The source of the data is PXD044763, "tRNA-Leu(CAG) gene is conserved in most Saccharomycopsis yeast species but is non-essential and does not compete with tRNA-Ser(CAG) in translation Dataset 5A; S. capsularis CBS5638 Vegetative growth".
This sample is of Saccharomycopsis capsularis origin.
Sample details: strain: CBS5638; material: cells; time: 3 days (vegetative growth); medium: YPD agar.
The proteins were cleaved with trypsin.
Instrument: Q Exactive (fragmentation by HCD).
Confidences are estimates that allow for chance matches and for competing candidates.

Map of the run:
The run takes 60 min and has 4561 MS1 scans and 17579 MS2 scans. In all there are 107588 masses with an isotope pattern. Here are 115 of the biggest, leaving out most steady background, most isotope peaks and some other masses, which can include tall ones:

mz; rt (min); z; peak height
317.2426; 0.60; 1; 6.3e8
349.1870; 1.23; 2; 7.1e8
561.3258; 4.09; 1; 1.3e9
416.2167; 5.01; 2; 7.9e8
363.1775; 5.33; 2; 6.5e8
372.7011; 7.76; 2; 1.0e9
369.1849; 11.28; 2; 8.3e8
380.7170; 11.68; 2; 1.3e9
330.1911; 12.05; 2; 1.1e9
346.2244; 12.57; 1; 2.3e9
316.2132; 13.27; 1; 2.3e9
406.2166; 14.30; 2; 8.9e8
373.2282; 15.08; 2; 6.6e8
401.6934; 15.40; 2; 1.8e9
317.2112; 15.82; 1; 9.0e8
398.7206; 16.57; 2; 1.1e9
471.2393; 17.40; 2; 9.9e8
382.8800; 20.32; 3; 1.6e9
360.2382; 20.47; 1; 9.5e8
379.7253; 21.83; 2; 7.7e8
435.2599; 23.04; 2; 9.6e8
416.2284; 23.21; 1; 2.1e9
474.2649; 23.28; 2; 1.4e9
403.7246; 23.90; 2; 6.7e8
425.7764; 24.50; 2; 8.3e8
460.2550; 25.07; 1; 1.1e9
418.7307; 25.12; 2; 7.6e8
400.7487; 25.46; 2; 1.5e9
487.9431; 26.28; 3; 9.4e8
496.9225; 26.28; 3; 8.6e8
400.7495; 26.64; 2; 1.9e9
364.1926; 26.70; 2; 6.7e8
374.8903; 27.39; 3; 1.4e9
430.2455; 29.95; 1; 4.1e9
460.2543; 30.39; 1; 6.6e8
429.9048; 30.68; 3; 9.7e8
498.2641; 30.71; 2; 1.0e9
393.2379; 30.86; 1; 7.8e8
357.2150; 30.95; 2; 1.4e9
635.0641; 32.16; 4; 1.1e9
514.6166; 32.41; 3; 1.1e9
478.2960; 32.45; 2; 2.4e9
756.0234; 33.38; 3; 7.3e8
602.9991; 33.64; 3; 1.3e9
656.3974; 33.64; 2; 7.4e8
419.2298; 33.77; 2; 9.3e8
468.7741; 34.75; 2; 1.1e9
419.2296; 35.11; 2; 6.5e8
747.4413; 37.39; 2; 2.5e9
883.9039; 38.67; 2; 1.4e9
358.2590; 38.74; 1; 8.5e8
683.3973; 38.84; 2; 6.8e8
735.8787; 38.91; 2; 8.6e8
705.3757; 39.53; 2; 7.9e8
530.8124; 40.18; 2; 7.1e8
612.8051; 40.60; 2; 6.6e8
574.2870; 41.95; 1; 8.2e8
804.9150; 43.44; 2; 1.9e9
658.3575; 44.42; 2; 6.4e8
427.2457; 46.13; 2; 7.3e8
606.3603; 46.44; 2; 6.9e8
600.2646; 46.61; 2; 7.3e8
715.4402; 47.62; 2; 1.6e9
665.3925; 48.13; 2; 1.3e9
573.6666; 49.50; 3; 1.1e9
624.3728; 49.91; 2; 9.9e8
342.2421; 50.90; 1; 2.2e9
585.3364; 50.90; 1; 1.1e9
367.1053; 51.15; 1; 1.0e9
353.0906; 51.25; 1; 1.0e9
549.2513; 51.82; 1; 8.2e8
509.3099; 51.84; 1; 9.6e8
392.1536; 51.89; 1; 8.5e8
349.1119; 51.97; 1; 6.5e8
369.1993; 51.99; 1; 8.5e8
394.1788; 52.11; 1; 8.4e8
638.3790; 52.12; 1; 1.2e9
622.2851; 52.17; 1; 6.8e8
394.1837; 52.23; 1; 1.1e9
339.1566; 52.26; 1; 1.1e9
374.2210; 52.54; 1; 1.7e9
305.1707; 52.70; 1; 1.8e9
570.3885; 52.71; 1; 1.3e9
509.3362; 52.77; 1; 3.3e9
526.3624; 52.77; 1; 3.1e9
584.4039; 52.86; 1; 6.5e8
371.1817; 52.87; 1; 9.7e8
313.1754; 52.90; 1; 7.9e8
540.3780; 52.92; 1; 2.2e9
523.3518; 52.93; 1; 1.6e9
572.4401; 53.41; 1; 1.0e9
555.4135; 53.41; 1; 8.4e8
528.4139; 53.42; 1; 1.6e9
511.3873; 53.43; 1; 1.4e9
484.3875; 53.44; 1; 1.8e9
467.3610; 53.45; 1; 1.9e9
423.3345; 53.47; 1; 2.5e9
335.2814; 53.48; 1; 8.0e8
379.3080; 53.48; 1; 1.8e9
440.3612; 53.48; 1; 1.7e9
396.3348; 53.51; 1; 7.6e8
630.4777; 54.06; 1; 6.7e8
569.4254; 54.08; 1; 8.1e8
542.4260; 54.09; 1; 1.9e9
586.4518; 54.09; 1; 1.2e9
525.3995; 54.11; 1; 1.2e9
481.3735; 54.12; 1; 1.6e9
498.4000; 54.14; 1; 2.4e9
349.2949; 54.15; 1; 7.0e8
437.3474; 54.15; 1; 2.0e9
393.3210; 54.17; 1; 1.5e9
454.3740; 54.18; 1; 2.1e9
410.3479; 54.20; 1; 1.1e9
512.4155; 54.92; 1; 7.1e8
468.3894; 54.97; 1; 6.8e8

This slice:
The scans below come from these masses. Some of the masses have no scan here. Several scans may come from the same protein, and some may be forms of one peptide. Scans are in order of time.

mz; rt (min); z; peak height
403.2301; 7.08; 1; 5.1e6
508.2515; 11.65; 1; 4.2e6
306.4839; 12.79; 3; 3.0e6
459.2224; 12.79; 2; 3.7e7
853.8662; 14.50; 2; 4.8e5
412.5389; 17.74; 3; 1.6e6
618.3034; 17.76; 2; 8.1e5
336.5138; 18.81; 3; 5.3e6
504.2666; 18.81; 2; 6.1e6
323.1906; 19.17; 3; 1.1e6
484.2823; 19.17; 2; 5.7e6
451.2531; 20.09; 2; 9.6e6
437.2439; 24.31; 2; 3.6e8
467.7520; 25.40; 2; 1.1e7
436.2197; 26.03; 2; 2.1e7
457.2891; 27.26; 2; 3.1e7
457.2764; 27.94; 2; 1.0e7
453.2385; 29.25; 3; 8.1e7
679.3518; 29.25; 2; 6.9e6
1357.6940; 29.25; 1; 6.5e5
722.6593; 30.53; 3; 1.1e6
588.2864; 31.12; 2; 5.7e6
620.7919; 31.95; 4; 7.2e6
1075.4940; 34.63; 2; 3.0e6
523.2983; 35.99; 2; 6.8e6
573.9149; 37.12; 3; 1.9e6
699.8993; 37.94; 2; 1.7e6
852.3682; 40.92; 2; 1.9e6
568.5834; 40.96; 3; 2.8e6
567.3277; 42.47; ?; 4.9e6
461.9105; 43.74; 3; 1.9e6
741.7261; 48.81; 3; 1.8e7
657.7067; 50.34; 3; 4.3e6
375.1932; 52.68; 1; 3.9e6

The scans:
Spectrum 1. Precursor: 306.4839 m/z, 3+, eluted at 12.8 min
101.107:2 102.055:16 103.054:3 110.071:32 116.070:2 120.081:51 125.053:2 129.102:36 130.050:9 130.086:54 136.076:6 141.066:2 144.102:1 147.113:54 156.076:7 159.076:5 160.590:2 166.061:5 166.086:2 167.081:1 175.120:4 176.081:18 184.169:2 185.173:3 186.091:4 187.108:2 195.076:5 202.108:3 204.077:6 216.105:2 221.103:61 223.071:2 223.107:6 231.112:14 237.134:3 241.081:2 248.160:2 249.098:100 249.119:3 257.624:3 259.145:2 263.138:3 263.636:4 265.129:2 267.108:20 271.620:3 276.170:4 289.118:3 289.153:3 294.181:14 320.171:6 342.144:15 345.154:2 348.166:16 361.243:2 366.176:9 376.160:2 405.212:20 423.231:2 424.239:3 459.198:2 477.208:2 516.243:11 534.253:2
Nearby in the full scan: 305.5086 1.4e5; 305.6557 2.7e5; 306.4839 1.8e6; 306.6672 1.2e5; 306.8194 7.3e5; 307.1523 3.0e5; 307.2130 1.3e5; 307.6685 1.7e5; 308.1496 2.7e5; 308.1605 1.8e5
Interpretation: EHVEEFK, 99%
Matched peaks: 249.098 = b2-H2O | 147.113 = y1 | 130.086 = y1-NH3 | 120.081 = imm F | 129.102 = y1-H2O | 110.071 = imm H | 405.212 = y3-H2O | 267.108 = b2 | 102.055 = a1 | 348.166 = b3-H2O | 294.181 = y2 | 366.176 = b3 | 276.170 = y2-H2O | 237.134 = HV internal | 534.253 = y4-H2O | 125.053 = b2-H2O^2+ | 101.107 = imm K | 477.208 = b4-H2O

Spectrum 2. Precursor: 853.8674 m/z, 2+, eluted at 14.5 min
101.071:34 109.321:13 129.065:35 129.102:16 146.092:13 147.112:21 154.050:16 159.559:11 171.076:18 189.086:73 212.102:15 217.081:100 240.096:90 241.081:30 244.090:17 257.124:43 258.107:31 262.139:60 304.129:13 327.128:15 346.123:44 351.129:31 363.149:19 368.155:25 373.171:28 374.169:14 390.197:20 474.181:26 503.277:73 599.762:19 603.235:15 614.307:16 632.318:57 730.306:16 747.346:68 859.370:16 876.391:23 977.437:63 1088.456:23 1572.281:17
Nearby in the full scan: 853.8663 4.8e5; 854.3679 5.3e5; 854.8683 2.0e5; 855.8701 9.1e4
Interpretation: SEEQQQTEDELQDK, 99%
Matched peaks: 217.081 = b2 | 240.096 = EQ-H2O internal | 189.086 = a2 | 503.277 = y4 | 747.346 = y6 | 977.437 = y8 | 262.139 = y2 | 632.318 = y5 | 346.123 = b3 | 257.124 = QQ internal | 101.071 = imm Q | 258.107 = EQ internal | 373.171 = y3-NH3 | 474.181 = b4 | 876.391 = y7 | 147.112 = y1 | 390.197 = y3 | 244.090 = QD internal | 129.102 = y1-H2O | 614.307 = y5-H2O | 859.370 = y7-NH3

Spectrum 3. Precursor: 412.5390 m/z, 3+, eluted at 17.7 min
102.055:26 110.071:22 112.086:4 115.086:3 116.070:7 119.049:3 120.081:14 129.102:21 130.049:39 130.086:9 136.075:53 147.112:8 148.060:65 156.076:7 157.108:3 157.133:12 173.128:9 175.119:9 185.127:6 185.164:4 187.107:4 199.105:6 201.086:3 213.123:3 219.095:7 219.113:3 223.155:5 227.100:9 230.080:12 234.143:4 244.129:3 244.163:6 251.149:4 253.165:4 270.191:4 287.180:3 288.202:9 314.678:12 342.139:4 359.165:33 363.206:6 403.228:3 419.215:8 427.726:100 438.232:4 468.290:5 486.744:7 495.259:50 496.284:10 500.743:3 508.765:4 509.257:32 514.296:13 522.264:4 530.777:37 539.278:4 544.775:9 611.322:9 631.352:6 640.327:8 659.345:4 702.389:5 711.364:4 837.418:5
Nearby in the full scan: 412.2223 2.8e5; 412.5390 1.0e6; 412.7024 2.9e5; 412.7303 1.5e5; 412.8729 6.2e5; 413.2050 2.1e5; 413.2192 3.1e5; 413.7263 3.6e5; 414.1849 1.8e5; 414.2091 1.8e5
Interpretation: RSDLRPEYAE, 99%
Matched peaks: 427.726 = b7^2+ | 148.060 = y1 | 136.075 = imm Y | 130.049 = y1-H2O | 359.165 = b3 | 509.257 = b8^2+ | 102.055 = imm E | 314.678 = b5^2+ | 496.284 = LRPE internal | 544.775 = b9^2+ | 611.322 = b5-NH3 | 227.100 = PE internal | 419.215 = b7-NH3^2+ | 219.095 = y2 | 199.105 = PE-CO internal | 363.206 = b6^2+ | 837.418 = b7-NH3 | 342.139 = b3-NH3 | 112.086 = imm R-NH3 | 270.191 = LR internal | 201.086 = y2-H2O | 500.743 = b8-NH3^2+

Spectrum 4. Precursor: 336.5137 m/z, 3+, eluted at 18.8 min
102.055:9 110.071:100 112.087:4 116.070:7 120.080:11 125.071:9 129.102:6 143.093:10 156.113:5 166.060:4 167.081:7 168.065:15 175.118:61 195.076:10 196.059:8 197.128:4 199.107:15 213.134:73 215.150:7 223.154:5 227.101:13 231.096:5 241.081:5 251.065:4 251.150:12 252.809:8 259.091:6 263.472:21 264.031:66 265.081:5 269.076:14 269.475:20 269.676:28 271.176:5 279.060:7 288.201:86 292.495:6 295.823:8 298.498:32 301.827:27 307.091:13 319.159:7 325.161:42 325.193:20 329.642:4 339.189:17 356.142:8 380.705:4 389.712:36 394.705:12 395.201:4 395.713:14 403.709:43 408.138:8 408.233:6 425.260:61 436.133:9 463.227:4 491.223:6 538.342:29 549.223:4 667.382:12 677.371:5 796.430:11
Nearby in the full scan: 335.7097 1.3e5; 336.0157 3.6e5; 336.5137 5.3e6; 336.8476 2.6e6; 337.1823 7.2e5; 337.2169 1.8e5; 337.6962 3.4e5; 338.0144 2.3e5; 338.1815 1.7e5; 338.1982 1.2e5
Interpretation: NPEEIHLR, 99%
Matched peaks: 110.071 = imm H | 288.201 = y2 | 213.134 = y3^2+ | 175.118 = y1 | 425.260 = y3 | 389.712 = y6-H2O^2+ | 298.498 = y7^3+ | 538.342 = y4 | 269.676 = y4^2+ | 325.193 = y5-H2O^2+ | 199.107 = PE-CO internal | 227.101 = PE internal | 251.150 = IH internal | 667.382 = y5 | 796.430 = y6 | 195.076 = b2-NH3 | 102.055 = imm E | 356.142 = PEE internal | 259.091 = EE internal | 408.233 = y3-NH3 | 271.176 = y2-NH3 | 223.154 = IH-CO internal | 231.096 = EE-CO internal | 241.081 = EE-H2O internal | 112.087 = imm R-NH3

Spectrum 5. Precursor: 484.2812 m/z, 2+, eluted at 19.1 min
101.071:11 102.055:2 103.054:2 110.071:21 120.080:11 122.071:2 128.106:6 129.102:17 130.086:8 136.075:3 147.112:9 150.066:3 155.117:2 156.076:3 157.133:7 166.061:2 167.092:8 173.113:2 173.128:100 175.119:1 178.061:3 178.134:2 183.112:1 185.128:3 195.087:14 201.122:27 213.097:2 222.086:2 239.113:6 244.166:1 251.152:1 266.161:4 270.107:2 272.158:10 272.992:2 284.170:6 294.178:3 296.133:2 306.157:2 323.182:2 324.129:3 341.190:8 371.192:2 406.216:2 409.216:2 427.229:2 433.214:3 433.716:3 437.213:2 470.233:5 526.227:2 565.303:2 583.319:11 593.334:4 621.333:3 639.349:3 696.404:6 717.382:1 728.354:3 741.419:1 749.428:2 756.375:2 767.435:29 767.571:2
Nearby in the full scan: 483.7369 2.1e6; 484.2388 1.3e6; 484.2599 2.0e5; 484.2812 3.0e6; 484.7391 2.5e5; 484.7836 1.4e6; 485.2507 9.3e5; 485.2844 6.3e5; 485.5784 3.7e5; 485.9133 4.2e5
Interpretation: TVAILEGHK, 99%
Matched peaks: 173.128 = a2 | 767.435 = y7 | 201.122 = b2 | 110.071 = imm H | 129.102 = y1-H2O | 195.087 = GH internal | 583.319 = y5 | 272.158 = b3 | 147.112 = y1 | 167.092 = GH-CO internal | 130.086 = y1-NH3 | 341.190 = y3 | 157.133 = AI-CO internal | 284.170 = y2 | 696.404 = y6 | 470.233 = y4 | 266.161 = y2-H2O | 185.128 = AI internal | 324.129 = EGH internal | 749.428 = y7-H2O | 323.182 = y3-H2O | 565.303 = y5-H2O | 437.213 = LEGH internal | 102.055 = imm E | 183.112 = b2-H2O | 244.166 = a3

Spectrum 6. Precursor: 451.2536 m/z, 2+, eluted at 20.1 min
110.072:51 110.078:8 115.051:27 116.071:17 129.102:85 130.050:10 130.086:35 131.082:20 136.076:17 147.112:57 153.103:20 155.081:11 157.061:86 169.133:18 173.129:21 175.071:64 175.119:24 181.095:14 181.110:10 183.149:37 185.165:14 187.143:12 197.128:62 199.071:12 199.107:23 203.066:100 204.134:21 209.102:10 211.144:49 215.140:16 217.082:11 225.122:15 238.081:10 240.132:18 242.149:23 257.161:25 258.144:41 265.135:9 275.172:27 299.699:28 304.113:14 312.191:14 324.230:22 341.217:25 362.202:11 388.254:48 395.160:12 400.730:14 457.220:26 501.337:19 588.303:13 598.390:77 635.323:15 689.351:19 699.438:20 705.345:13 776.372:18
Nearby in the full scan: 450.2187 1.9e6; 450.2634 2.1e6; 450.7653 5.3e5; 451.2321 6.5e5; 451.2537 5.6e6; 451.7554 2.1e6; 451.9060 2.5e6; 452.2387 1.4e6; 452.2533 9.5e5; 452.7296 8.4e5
Interpretation: SDTPLLQK, 99%
Matched peaks: 203.066 = b2 | 129.102 = y1-H2O | 598.390 = y5 | 175.071 = a2 | 147.112 = y1 | 388.254 = y3 | 258.144 = y2-NH3 | 130.086 = y1-NH3 | 299.699 = y5^2+ | 275.172 = y2 | 257.161 = y2-H2O | 341.217 = y6-H2O^2+ | 324.230 = PLL internal | 699.438 = y6 | 501.337 = y4 | 312.191 = TPL internal | 304.113 = b3

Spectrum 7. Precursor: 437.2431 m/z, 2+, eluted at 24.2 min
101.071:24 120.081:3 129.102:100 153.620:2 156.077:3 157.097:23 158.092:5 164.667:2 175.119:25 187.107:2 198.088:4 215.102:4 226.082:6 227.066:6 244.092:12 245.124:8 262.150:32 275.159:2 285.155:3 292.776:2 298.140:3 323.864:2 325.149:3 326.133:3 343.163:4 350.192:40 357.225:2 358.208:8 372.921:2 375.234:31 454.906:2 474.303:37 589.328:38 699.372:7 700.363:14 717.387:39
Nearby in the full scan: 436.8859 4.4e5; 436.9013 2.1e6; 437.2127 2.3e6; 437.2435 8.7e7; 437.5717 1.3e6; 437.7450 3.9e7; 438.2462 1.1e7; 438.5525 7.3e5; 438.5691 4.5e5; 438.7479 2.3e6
Interpretation: GVQDVLSR, 99%
Matched peaks: 129.102 = a2 | 350.192 = y6-H2O^2+ | 717.387 = y6 | 589.328 = y5 | 474.303 = y4 | 262.150 = y2 | 375.234 = y3 | 175.119 = y1 | 101.071 = imm Q | 157.097 = b2 | 700.363 = y6-NH3 | 244.092 = QD internal | 245.124 = y2-NH3 | 358.208 = y3-NH3 | 699.372 = b7 | 158.092 = y1-NH3 | 215.102 = DV internal | 343.163 = VQD internal | 285.155 = b3 | 187.107 = DV-CO internal | 357.225 = y3-H2O

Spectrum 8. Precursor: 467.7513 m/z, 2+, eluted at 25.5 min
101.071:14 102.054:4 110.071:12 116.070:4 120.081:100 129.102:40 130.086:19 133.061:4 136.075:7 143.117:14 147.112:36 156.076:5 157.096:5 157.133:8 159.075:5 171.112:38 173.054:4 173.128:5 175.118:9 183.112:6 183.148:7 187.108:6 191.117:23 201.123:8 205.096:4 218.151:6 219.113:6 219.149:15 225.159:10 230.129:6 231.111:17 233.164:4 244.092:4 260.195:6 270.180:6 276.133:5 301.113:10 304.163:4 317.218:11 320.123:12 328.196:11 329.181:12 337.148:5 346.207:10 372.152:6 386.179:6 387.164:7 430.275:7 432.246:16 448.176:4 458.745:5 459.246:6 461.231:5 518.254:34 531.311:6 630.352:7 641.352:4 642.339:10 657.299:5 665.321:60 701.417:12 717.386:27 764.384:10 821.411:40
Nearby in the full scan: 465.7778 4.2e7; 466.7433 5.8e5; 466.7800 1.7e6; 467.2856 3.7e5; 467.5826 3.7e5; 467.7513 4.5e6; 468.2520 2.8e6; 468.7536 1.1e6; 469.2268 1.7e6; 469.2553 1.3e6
Interpretation: IGVFGDQAK, 99%
Matched peaks: 120.081 = imm F | 665.321 = y6 | 821.411 = y8 | 129.102 = y1-H2O | 171.112 = b2 | 147.112 = y1 | 518.254 = y5 | 130.086 = y1-NH3 | 143.117 = a2 | 101.071 = imm Q | 320.123 = FGD internal | 329.181 = y3-NH3 | 328.196 = y3-H2O | 301.113 = GDQ internal | 764.384 = y7 | 346.207 = y3 | 201.123 = y2-NH3 | 270.180 = b3 | 218.151 = y2 | 372.152 = GDQA internal | 458.745 = parent-H2O^2+ | 461.231 = y4 | 157.096 = GV internal | 304.163 = GVF internal | 244.092 = DQ internal | 173.054 = GD internal | 205.096 = FG internal

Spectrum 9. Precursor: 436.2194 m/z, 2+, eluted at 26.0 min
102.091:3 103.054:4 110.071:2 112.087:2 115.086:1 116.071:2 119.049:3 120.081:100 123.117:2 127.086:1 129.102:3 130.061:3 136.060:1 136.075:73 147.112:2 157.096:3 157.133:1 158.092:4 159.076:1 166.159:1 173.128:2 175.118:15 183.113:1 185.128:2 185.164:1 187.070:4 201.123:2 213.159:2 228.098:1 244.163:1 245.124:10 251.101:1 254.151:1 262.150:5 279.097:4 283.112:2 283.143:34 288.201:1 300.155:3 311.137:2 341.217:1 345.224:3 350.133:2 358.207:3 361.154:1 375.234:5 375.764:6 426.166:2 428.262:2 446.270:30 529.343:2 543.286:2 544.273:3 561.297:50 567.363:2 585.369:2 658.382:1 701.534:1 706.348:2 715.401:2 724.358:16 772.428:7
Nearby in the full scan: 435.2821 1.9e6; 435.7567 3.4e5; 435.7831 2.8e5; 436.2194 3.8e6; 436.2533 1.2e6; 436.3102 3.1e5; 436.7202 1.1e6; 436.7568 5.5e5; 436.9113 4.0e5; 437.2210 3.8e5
Interpretation: FYDLASR, 85% / FYDALSR, 10%
Matched peaks for the first candidate: 120.081 = imm F | 136.075 = imm Y | 561.297 = y5 | 283.143 = a2 | 446.270 = y4 | 724.358 = y6 | 175.118 = y1 | 245.124 = y2-NH3 | 262.150 = y2 | 158.092 = y1-NH3 | 279.097 = YD internal | 544.273 = y5-NH3 | 300.155 = DLA internal | 311.137 = b2 | 112.087 = imm R-NH3 | 428.262 = y4-H2O | 543.286 = y5-H2O | 185.128 = LA internal | 706.348 = y6-H2O | 426.166 = b3 | 251.101 = YD-CO internal | 159.076 = AS internal | 157.133 = LA-CO internal

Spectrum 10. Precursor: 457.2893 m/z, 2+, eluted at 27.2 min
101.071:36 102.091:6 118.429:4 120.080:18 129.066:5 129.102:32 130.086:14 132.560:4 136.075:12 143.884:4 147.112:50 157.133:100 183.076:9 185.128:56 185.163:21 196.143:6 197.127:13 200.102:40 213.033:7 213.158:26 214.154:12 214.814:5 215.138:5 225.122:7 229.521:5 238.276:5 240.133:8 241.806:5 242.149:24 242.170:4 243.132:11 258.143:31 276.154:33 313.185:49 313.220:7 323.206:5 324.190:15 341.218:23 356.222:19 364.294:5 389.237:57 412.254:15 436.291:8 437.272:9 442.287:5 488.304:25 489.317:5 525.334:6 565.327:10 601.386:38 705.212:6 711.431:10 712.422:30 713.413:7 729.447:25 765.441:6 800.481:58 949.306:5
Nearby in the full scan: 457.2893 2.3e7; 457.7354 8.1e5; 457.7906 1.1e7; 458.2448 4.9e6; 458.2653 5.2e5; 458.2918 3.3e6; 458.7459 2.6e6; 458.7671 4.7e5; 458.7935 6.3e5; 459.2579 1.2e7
Interpretation: IAQLVLEK, 99%
Matched peaks: 157.133 = a2 | 800.481 = y7 | 389.237 = y3 | 185.128 = b2 | 147.112 = y1 | 313.185 = b3 | 200.102 = AQ internal | 601.386 = y5 | 101.071 = imm Q | 276.154 = y2 | 129.102 = y1-H2O | 258.143 = y2-H2O | 712.422 = y6-NH3 | 213.158 = LV internal | 729.447 = y6 | 488.304 = y4 | 242.149 = QL internal | 341.218 = QLV internal | 185.163 = LV-CO internal | 356.222 = y6-H2O^2+ | 412.254 = AQLV internal | 130.086 = y1-NH3 | 214.154 = QL-CO internal | 243.132 = LE internal | 711.431 = y6-H2O | 225.122 = LE-H2O internal | 525.334 = b5 | 215.138 = LE-CO internal

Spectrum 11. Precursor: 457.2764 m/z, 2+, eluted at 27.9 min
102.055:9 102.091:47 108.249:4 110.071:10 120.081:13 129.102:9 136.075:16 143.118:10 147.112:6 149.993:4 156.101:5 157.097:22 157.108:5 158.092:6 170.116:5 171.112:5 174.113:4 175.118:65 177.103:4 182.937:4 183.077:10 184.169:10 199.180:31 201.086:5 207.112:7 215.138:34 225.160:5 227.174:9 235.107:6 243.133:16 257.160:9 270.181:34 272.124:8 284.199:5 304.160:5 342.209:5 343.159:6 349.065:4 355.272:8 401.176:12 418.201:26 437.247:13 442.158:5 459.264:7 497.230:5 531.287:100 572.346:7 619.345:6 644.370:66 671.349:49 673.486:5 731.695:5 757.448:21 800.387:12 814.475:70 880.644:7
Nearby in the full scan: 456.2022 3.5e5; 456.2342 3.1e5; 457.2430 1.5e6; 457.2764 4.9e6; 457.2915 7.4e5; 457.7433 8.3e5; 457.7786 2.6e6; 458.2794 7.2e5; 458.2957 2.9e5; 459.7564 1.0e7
Interpretation: VGLIINER, 99%
Matched peaks: 531.287 = y4 | 814.475 = y7 | 644.370 = y5 | 175.118 = y1 | 270.181 = b3 | 199.180 = LI-CO internal | 418.201 = y3 | 157.097 = b2 | 757.448 = y6 | 401.176 = y3-NH3 | 143.118 = GL-CO internal | 129.102 = a2 | 102.055 = imm E | 227.174 = LI internal | 158.092 = y1-NH3 | 304.160 = y2 | 171.112 = GL internal | 157.108 = y1-H2O

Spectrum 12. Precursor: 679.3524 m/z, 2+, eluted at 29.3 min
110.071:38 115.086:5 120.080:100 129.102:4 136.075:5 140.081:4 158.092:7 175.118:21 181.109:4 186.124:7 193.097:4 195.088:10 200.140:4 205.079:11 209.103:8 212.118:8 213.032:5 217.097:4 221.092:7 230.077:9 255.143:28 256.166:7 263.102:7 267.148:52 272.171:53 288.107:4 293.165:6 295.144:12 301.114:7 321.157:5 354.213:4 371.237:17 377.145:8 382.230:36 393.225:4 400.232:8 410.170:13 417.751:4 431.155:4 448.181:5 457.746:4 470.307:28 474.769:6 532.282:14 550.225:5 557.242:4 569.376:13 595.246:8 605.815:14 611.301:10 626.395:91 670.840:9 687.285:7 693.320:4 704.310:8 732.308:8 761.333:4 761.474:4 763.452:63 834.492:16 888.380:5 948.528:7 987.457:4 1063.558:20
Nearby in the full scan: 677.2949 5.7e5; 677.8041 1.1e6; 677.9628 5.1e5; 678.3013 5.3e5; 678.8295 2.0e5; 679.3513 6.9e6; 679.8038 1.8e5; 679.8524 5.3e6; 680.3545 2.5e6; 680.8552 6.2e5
Interpretation: FFDNAHGVVVPR, 99%
Matched peaks: 120.080 = imm F | 626.395 = y6 | 763.452 = y7 | 272.171 = y2 | 267.148 = a2 | 110.071 = imm H | 382.230 = y7^2+ | 255.143 = y2-NH3 | 470.307 = y4 | 175.118 = y1 | 1063.558 = y10 | 371.237 = y3 | 834.492 = y8 | 605.815 = y11^2+ | 532.282 = y10^2+ | 569.376 = y5 | 410.170 = b3 | 295.144 = b2 | 195.088 = HG internal | 230.077 = DN internal | 670.840 = parent-NH3^2+ | 595.246 = b5 | 704.310 = a6 | 377.145 = FDN internal | 209.103 = AH internal | 732.308 = b6 | 263.102 = FD internal | 948.528 = y9 | 256.166 = GVV internal | 301.114 = DNA internal | 158.092 = y1-NH3 | 474.769 = y9^2+ | 448.181 = FDNA internal | 354.213 = y3-NH3 | 181.109 = AH-CO internal | 987.457 = b9 | 417.751 = y8^2+ | 393.225 = HGVV internal

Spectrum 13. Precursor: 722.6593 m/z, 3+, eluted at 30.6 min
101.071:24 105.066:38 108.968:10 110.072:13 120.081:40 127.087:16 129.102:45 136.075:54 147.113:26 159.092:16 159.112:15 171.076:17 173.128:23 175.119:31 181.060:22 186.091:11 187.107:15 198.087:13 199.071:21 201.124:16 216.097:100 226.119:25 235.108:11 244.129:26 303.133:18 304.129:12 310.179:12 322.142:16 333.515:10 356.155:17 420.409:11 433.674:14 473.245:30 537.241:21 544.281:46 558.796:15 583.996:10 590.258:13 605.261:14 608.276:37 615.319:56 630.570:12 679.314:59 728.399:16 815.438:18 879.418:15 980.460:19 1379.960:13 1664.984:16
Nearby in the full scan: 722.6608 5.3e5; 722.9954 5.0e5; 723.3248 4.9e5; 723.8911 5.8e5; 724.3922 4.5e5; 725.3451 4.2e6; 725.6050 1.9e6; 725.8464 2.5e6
Interpretation: SQSAYAFDNTTTSIAASQM(+15.99)R, 90%
Matched peaks: 216.097 = b2 | 679.314 = y6 | 615.319 = y6-CH4SO | 136.075 = imm Y | 544.281 = y5-CH4SO | 120.081 = imm F | 608.276 = b6 | 175.119 = y1 | 473.245 = y4-CH4SO | 101.071 = imm Q | 537.241 = b5 | 199.071 = b2-NH3 | 815.438 = y8-CH4SO | 303.133 = b3 | 356.155 = b4-H2O | 879.418 = y8 | 198.087 = b2-H2O | 590.258 = b6-H2O

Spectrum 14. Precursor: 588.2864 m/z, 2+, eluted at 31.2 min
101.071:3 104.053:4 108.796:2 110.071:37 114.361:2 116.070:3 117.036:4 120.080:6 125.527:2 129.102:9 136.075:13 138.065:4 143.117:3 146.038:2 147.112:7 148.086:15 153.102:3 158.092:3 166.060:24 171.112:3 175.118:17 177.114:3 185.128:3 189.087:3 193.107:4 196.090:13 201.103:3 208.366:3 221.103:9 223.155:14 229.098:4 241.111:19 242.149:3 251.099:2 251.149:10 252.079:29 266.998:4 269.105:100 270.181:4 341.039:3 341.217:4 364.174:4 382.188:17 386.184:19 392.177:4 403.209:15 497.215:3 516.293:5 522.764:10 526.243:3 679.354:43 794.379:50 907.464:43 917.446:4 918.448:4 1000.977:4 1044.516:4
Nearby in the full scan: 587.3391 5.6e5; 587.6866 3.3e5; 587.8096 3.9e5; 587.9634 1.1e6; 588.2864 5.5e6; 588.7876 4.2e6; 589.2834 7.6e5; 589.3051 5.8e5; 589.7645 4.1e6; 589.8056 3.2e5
Interpretation: none found

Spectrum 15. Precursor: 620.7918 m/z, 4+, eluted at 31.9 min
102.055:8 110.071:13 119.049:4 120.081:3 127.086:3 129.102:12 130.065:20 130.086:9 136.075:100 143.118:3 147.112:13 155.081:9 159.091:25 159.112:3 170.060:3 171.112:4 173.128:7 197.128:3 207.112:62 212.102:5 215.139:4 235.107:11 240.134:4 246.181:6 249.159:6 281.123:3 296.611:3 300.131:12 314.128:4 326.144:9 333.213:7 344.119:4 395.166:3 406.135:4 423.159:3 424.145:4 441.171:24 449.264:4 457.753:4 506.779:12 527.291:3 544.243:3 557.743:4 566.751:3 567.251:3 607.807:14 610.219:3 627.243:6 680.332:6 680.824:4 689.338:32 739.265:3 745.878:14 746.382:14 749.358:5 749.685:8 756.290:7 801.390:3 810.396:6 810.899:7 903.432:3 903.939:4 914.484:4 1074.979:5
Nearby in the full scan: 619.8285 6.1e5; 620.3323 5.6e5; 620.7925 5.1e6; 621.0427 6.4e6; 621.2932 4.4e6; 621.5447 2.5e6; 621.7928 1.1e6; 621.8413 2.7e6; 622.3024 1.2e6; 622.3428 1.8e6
Interpretation: AYPGGN(+0.98)DWEIFSDERTIGHSVK at M+1, 75% / AYPGGNDWEIFSDERTIGHSVK at M+2, 10%
Matched peaks for the first candidate: 136.075 = imm Y | 207.112 = a2 | 159.091 = imm W | 110.071 = imm H | 147.112 = y1 | 129.102 = y1-H2O | 235.107 = b2 | 155.081 = PG internal | 130.086 = y1-NH3 | 102.055 = imm E | 333.213 = y3 | 246.181 = y2 | 212.102 = PGG internal | 215.139 = TI internal | 171.112 = IG internal | 449.264 = y8^2+ | 527.291 = y5 | 143.118 = IG-CO internal | 127.086 = PG-CO internal | 120.081 = imm F | 544.243 = DWEI internal | 197.128 = TI-H2O internal

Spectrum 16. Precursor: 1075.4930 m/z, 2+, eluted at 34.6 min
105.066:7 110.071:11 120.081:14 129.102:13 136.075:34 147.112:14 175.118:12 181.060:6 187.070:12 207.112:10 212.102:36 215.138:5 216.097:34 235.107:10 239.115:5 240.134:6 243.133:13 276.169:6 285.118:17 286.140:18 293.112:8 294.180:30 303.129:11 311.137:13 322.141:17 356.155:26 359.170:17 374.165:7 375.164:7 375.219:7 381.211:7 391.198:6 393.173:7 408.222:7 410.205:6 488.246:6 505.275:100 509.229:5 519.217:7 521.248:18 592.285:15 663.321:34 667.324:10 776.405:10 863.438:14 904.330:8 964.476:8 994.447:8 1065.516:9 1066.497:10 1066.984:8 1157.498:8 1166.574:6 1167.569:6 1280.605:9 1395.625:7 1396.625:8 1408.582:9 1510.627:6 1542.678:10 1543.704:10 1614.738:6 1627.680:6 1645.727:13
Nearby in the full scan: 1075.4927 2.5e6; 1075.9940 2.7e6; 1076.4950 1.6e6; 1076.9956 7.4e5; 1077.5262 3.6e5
Relative to scan 13, the neutral mass is about 15.98 Da lighter. The peaks in common include scan 13's b2, b3 and y1. Shifted by that mass: scan 13's y6 to 663.321, y8 to 863.438.
Interpretation: SQSAYAFDNTTTSIAASQMR, 99%
Matched peaks: 216.097 = b2 | 663.321 = y6 | 136.075 = imm Y | 356.155 = b4-H2O | 521.248 = y4 | 285.118 = b3-H2O | 322.141 = SAY internal | 592.285 = y5 | 120.081 = imm F | 863.438 = y8 | 175.118 = y1 | 303.129 = b3 | 776.405 = y7 | 1066.984 = parent-NH3^2+ | 964.476 = y9 | 374.165 = b4 | 519.217 = b5-H2O | 393.173 = SAYA internal | 1167.569 = y11 isotope | 1166.574 = y11

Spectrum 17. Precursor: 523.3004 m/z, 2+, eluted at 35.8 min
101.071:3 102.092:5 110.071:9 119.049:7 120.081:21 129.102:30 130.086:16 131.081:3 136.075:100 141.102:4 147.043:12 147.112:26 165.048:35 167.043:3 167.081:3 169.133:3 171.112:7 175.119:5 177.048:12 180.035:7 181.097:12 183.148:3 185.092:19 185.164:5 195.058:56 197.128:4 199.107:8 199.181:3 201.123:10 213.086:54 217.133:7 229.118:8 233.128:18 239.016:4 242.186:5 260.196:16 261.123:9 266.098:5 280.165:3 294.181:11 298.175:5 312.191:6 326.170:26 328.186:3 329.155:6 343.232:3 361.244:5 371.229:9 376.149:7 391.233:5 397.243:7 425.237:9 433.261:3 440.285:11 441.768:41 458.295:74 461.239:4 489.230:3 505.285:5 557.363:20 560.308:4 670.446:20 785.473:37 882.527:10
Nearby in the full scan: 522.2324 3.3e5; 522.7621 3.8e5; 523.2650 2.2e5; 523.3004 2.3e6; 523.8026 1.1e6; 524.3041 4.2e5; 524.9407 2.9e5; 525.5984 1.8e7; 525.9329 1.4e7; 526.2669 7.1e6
Interpretation: YPDIVPTLK, 99%
Matched peaks: 136.075 = imm Y | 458.295 = y4 | 213.086 = PD internal | 441.768 = y8^2+ | 785.473 = y7 | 129.102 = y1-H2O | 326.170 = PDI internal | 147.112 = y1 | 557.363 = y5 | 670.446 = y6 | 185.092 = PD-CO internal | 233.128 = a2 | 260.196 = y2 | 130.086 = y1-NH3 | 181.097 = PT-H2O internal | 440.285 = y4-H2O | 294.181 = PTL-H2O internal | 201.123 = DI-CO internal | 882.527 = y8 | 425.237 = PDIV internal | 261.123 = b2 | 199.107 = PT internal | 229.118 = DI internal | 376.149 = b3 | 171.112 = PT-CO internal | 312.191 = PTL internal | 242.186 = y2-H2O | 361.244 = y3 | 298.175 = VPT internal | 461.239 = a4 | 197.128 = VP internal | 328.186 = DIV internal | 489.230 = b4 | 280.165 = VPT-H2O internal | 169.133 = VP-CO internal | 343.232 = y3-H2O

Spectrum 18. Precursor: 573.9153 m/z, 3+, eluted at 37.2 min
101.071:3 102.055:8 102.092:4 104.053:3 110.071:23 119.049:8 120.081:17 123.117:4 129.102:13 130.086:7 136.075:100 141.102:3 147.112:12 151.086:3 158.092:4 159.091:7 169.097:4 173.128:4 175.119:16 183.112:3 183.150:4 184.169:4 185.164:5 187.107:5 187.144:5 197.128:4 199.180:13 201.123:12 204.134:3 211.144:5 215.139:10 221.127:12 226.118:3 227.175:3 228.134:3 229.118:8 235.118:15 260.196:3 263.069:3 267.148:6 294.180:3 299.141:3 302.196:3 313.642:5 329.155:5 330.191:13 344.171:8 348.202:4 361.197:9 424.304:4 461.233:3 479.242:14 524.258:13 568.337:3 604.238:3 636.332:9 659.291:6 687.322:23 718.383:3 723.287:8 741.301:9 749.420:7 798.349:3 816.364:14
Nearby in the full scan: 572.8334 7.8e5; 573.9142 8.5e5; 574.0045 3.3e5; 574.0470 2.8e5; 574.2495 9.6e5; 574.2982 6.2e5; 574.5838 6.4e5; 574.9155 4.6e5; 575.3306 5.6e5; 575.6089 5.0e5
Interpretation: HPLMM(+15.99)DYEYYWR, 98%
Matched peaks: 136.075 = imm Y | 110.071 = imm H | 687.322 = y4 | 175.119 = y1 | 235.118 = b2 | 816.364 = y5 | 479.242 = b4 | 524.258 = y3 | 330.191 = b3-H2O | 741.301 = b6 | 361.197 = y2 | 102.055 = imm E | 723.287 = b6-H2O | 159.091 = imm W | 211.144 = PL internal | 313.642 = b5^2+ | 348.202 = b3 | 158.092 = y1-NH3 | 183.150 = PL-CO internal | 798.349 = y5-H2O | 104.053 = imm M | 461.233 = b4-H2O | 263.069 = M(+15.99)D internal

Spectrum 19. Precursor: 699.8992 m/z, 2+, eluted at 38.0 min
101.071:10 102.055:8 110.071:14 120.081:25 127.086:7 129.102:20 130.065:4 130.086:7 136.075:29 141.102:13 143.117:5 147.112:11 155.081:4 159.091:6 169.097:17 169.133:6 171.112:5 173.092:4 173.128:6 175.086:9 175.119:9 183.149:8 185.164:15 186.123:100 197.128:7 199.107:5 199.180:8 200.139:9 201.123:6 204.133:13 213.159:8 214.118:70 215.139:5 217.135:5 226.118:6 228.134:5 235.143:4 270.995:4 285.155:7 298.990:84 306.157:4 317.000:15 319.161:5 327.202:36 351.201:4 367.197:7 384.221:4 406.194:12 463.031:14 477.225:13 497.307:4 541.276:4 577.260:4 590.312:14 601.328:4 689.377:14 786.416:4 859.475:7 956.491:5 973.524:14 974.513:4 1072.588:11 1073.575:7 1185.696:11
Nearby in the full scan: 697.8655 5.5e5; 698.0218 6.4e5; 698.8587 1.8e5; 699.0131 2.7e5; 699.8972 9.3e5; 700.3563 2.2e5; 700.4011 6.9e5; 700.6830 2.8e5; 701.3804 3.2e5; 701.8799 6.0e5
Interpretation: NVIVNGIVLASDGK, 99%
Matched peaks: 186.123 = a2 | 214.118 = b2 | 327.202 = b3 | 129.102 = y1-H2O | 185.164 = VI-CO internal | 689.377 = y7 | 973.524 = y10 | 590.312 = y6 | 204.133 = y2 | 477.225 = y5 | 406.194 = y4 | 1072.588 = y11 | 1185.696 = y12 | 147.112 = y1 | 213.159 = VI internal | 859.475 = y9 | 130.086 = y1-NH3 | 285.155 = NGI internal | 143.117 = GI-CO internal | 319.161 = y3 | 956.491 = y10-NH3 | 171.112 = GI internal | 384.221 = IVNG internal

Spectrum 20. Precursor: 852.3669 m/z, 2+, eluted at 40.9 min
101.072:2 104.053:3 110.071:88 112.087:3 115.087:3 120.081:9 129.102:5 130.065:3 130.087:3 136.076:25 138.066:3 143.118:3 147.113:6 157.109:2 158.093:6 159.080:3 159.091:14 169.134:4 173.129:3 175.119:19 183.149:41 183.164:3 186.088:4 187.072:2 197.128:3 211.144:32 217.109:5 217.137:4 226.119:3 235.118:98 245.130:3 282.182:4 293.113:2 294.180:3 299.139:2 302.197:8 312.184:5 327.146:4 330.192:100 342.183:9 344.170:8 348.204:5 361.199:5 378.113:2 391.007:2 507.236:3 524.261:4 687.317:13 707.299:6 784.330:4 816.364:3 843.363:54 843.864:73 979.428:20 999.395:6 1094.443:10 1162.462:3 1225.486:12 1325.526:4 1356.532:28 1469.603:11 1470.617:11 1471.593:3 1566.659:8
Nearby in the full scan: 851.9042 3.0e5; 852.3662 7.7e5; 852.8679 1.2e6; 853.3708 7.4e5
Against scan 18, this peptide measures about 16.00 Da lighter. Shared peaks include scan 18's b2, b3, y1, y2, y3, y4 and y5.
Interpretation: HPLMMDYEYYWR, 99%
Matched peaks: 330.192 = b3-H2O | 235.118 = b2 | 110.071 = imm H | 843.864 = parent-NH3^2+ | 843.363 = parent-H2O^2+ | 183.149 = PL-CO internal | 211.144 = PL internal | 1356.532 = y9 | 136.076 = imm Y | 979.428 = y6 | 175.119 = y1 | 159.091 = imm W | 687.317 = y4 | 1225.486 = y8 | 1470.617 = y10 isotope | 1469.603 = y10 | 1094.443 = y7 | 342.183 = PLM internal | 1566.659 = y11 | 344.170 = y2-NH3 | 707.299 = b6-H2O | 158.093 = y1-NH3 | 999.395 = b8-H2O | 348.204 = b3 | 361.199 = y2 | 217.109 = b2-H2O | 524.261 = y3 | 217.137 = LM-CO internal | 1325.526 = b10-H2O | 816.364 = y5 | 112.087 = imm R-NH3 | 1162.462 = b9-H2O | 104.053 = imm M | 245.130 = LM internal | 507.236 = y3-NH3 | 293.113 = YE internal | 157.109 = y1-H2O | 378.113 = MMD internal

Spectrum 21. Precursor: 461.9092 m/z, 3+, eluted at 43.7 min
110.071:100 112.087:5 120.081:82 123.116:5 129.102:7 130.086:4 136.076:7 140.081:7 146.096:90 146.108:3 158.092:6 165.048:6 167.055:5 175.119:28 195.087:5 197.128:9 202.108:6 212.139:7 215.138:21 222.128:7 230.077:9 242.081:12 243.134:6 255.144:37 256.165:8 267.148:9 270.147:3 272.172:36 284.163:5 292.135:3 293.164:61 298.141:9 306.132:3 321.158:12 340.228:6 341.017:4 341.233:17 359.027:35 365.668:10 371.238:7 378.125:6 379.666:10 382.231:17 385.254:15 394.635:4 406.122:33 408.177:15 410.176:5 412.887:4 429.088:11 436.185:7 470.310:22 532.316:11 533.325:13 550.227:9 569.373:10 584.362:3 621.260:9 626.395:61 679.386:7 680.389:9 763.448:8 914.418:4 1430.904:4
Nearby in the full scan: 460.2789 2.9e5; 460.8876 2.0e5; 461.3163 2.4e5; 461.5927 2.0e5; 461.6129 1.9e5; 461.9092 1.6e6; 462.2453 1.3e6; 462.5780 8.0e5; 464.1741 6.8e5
Compared with scan 12, the neutral mass is about 26.02 Da heavier. Shared peaks include scan 12's y1, y2, y3, y4, y5, y6, y7 and y7^2+. Moved by the same mass: that scan's b2 to 321.158, b3 to 436.185, b5 to 621.260.
Interpretation: (+26.02)-FFDNAHGVVVPR, 90%
Matched peaks: 110.071 = imm H | 146.096 = a1 | 120.081 = imm F | 626.395 = y6 | 293.164 = a2 | 255.144 = y2-NH3 | 272.172 = y2 | 175.119 = y1 | 470.310 = y4 | 382.231 = y7^2+ | 408.177 = b7^2+ | 321.158 = b2 | 379.666 = b6^2+ | 569.373 = y5 | 621.260 = b5 | 550.227 = b4 | 230.077 = DN internal | 197.128 = VP internal | 256.165 = GVV internal | 763.448 = y7 | 436.185 = b3 | 371.238 = y3 | 158.092 = y1-NH3 | 112.087 = imm R-NH3 | 195.087 = HG internal | 914.418 = b8

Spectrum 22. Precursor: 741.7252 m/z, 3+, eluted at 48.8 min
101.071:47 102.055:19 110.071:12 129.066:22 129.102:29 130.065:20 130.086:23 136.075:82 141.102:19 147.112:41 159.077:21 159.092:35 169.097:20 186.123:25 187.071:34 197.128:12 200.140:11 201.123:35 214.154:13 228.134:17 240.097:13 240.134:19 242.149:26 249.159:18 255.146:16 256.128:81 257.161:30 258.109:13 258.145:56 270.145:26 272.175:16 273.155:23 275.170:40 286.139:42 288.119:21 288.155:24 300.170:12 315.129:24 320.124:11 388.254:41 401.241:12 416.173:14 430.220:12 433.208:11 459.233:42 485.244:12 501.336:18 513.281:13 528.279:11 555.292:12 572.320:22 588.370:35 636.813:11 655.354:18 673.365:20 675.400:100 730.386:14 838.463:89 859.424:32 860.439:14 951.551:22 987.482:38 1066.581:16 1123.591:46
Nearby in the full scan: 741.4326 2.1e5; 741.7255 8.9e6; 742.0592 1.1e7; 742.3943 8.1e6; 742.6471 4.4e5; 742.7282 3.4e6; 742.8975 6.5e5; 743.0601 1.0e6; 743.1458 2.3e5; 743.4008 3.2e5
Interpretation: no peptide assigned

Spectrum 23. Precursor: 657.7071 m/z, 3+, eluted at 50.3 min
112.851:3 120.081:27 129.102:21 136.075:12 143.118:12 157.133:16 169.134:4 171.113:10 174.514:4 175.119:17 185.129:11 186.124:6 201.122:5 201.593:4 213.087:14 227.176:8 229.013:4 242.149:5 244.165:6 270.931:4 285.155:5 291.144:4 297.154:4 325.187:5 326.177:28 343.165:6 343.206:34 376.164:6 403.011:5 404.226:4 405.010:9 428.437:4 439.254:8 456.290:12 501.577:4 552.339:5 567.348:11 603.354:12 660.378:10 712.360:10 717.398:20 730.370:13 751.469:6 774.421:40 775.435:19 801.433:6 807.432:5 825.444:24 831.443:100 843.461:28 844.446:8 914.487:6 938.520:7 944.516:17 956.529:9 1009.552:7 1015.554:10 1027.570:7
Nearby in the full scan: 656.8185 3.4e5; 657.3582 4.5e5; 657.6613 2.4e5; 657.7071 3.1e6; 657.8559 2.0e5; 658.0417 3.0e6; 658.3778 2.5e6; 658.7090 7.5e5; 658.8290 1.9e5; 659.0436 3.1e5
Interpretation: EFKPDLIIAIGGGGFIPAR, 99%
Matched peaks: 831.443 = y9 | 774.421 = y8 | 343.206 = y3 | 326.177 = y3-NH3 | 843.461 = b7 | 120.081 = imm F | 825.444 = b7-H2O | 717.398 = y7 | 775.435 = y16-NH3^2+ | 944.516 = y10 | 175.119 = y1 | 213.087 = PD internal | 730.370 = b6 | 456.290 = y4 | 603.354 = y5 | 143.118 = IG-CO internal | 660.378 = y6 | 1015.554 = y11 | 171.113 = IG internal | 712.360 = b6-H2O | 956.529 = b8 | 227.176 = LI internal | 439.254 = y4-NH3 | 1027.570 = b9 | 1009.552 = b9-H2O | 938.520 = b8-H2O | 285.155 = IGGG internal | 242.149 = AIG internal

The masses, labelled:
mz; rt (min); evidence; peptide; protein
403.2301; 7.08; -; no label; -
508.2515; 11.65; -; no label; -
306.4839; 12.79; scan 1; EHVEEFK; UTP--glucose-1-phosphate uridylyltransferase (A0AAV5QXC7)
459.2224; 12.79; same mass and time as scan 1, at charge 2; EHVEEFK; UTP--glucose-1-phosphate uridylyltransferase (A0AAV5QXC7)
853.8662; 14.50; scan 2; SEEQQQTEDELQDK; CSN2 of Bos taurus, a contaminant
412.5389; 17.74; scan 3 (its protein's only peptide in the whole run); RSDLRPEYAE; H(+)-transporting V0 sector ATPase subunit E (A0AAV5QPA5) (rests on one peptide)
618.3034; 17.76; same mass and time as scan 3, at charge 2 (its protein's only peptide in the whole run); RSDLRPEYAE; H(+)-transporting V0 sector ATPase subunit E (A0AAV5QPA5) (rests on one peptide)
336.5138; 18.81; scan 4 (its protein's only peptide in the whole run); NPEEIHLR; NADH dehydrogenase [ubiquinone] 1 alpha subcomplex subunit (A0AAV5QS12) (rests on one peptide)
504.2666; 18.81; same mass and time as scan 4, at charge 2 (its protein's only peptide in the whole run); NPEEIHLR; NADH dehydrogenase [ubiquinone] 1 alpha subcomplex subunit (A0AAV5QS12) (rests on one peptide)
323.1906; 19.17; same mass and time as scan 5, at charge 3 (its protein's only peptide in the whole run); TVAILEGHK; YTM1 (rests on one peptide)
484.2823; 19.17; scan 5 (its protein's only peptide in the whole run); TVAILEGHK; YTM1 (rests on one peptide)
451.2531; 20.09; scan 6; SDTPLLQK; Isoleucine--tRNA ligase, cytoplasmic (A0AAV5QNI8)
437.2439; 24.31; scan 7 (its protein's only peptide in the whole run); GVQDVLSR; Fructose-bisphosphate aldolase (A0AAV5QQR6) (rests on one peptide)
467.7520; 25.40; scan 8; IGVFGDQAK; methionine--tRNA ligase (A0AAV5QEU7)
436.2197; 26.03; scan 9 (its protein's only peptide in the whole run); FYDLASR; Dpc25 protein (A0AAV5QPL7) (rests on one peptide)
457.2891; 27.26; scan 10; IAQLVLEK; Deoxyuridine 5'-triphosphate nucleotidohydrolase (A0AAV5QFA5)
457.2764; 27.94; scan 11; VGLIINER; Protein BCP1 (A0AAV5QJI4)
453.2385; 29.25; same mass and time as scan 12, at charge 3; FFDNAHGVVVPR; UTP--glucose-1-phosphate uridylyltransferase (A0AAV5QXC7)
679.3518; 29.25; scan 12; FFDNAHGVVVPR; UTP--glucose-1-phosphate uridylyltransferase (A0AAV5QXC7)
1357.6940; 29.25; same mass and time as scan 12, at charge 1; FFDNAHGVVVPR; UTP--glucose-1-phosphate uridylyltransferase (A0AAV5QXC7)
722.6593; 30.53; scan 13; SQSAYAFDNTTTSIAASQM(+15.99)R; UTP--glucose-1-phosphate uridylyltransferase (A0AAV5QXC7)
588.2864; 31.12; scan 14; no label; -
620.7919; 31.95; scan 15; AYPGGN(+0.98)DWEIFSDERTIGHSVK at M+1 (uncertain); Phosphomannomutase (A0AAV5QFT5)
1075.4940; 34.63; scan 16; SQSAYAFDNTTTSIAASQMR; UTP--glucose-1-phosphate uridylyltransferase (A0AAV5QXC7)
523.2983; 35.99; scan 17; YPDIVPTLK; Metalloendopeptidase (A0AAV5QUP5)
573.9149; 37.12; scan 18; HPLMM(+15.99)DYEYYWR; Alpha-1,2-mannosyltransferase (A0AAV5QSB1)
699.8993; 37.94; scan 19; NVIVNGIVLASDGK; Isoleucine--tRNA ligase, cytoplasmic (A0AAV5QNI8)
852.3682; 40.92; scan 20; HPLMMDYEYYWR; Alpha-1,2-mannosyltransferase (A0AAV5QSB1)
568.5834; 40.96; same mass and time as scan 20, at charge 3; HPLMMDYEYYWR; Alpha-1,2-mannosyltransferase (A0AAV5QSB1)
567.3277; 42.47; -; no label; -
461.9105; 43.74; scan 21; (+26.02)-FFDNAHGVVVPR; UTP--glucose-1-phosphate uridylyltransferase (A0AAV5QXC7)
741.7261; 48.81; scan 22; no label; -
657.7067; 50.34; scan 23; EFKPDLIIAIGGGGFIPAR; Hypoxanthine phosphoribosyltransferase (A0AAV5QPN9)
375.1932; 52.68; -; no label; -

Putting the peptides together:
- Scans 1, 12, 13, 16 and 21: 3 peptides of UTP--glucose-1-phosphate uridylyltransferase (DASC09_060970, A0AAV5QXC7, Saccharomycopsis crataegensis). These scans cover residues 12-31, 306-312 and 375-386 of its 504 residues.
- Scans 6 and 19: 2 peptides of Isoleucine--tRNA ligase, cytoplasmic (DASC09_033390, A0AAV5QNI8, Saccharomycopsis crataegensis). These scans cover residues 406-413 and 589-602 of its 1074 residues.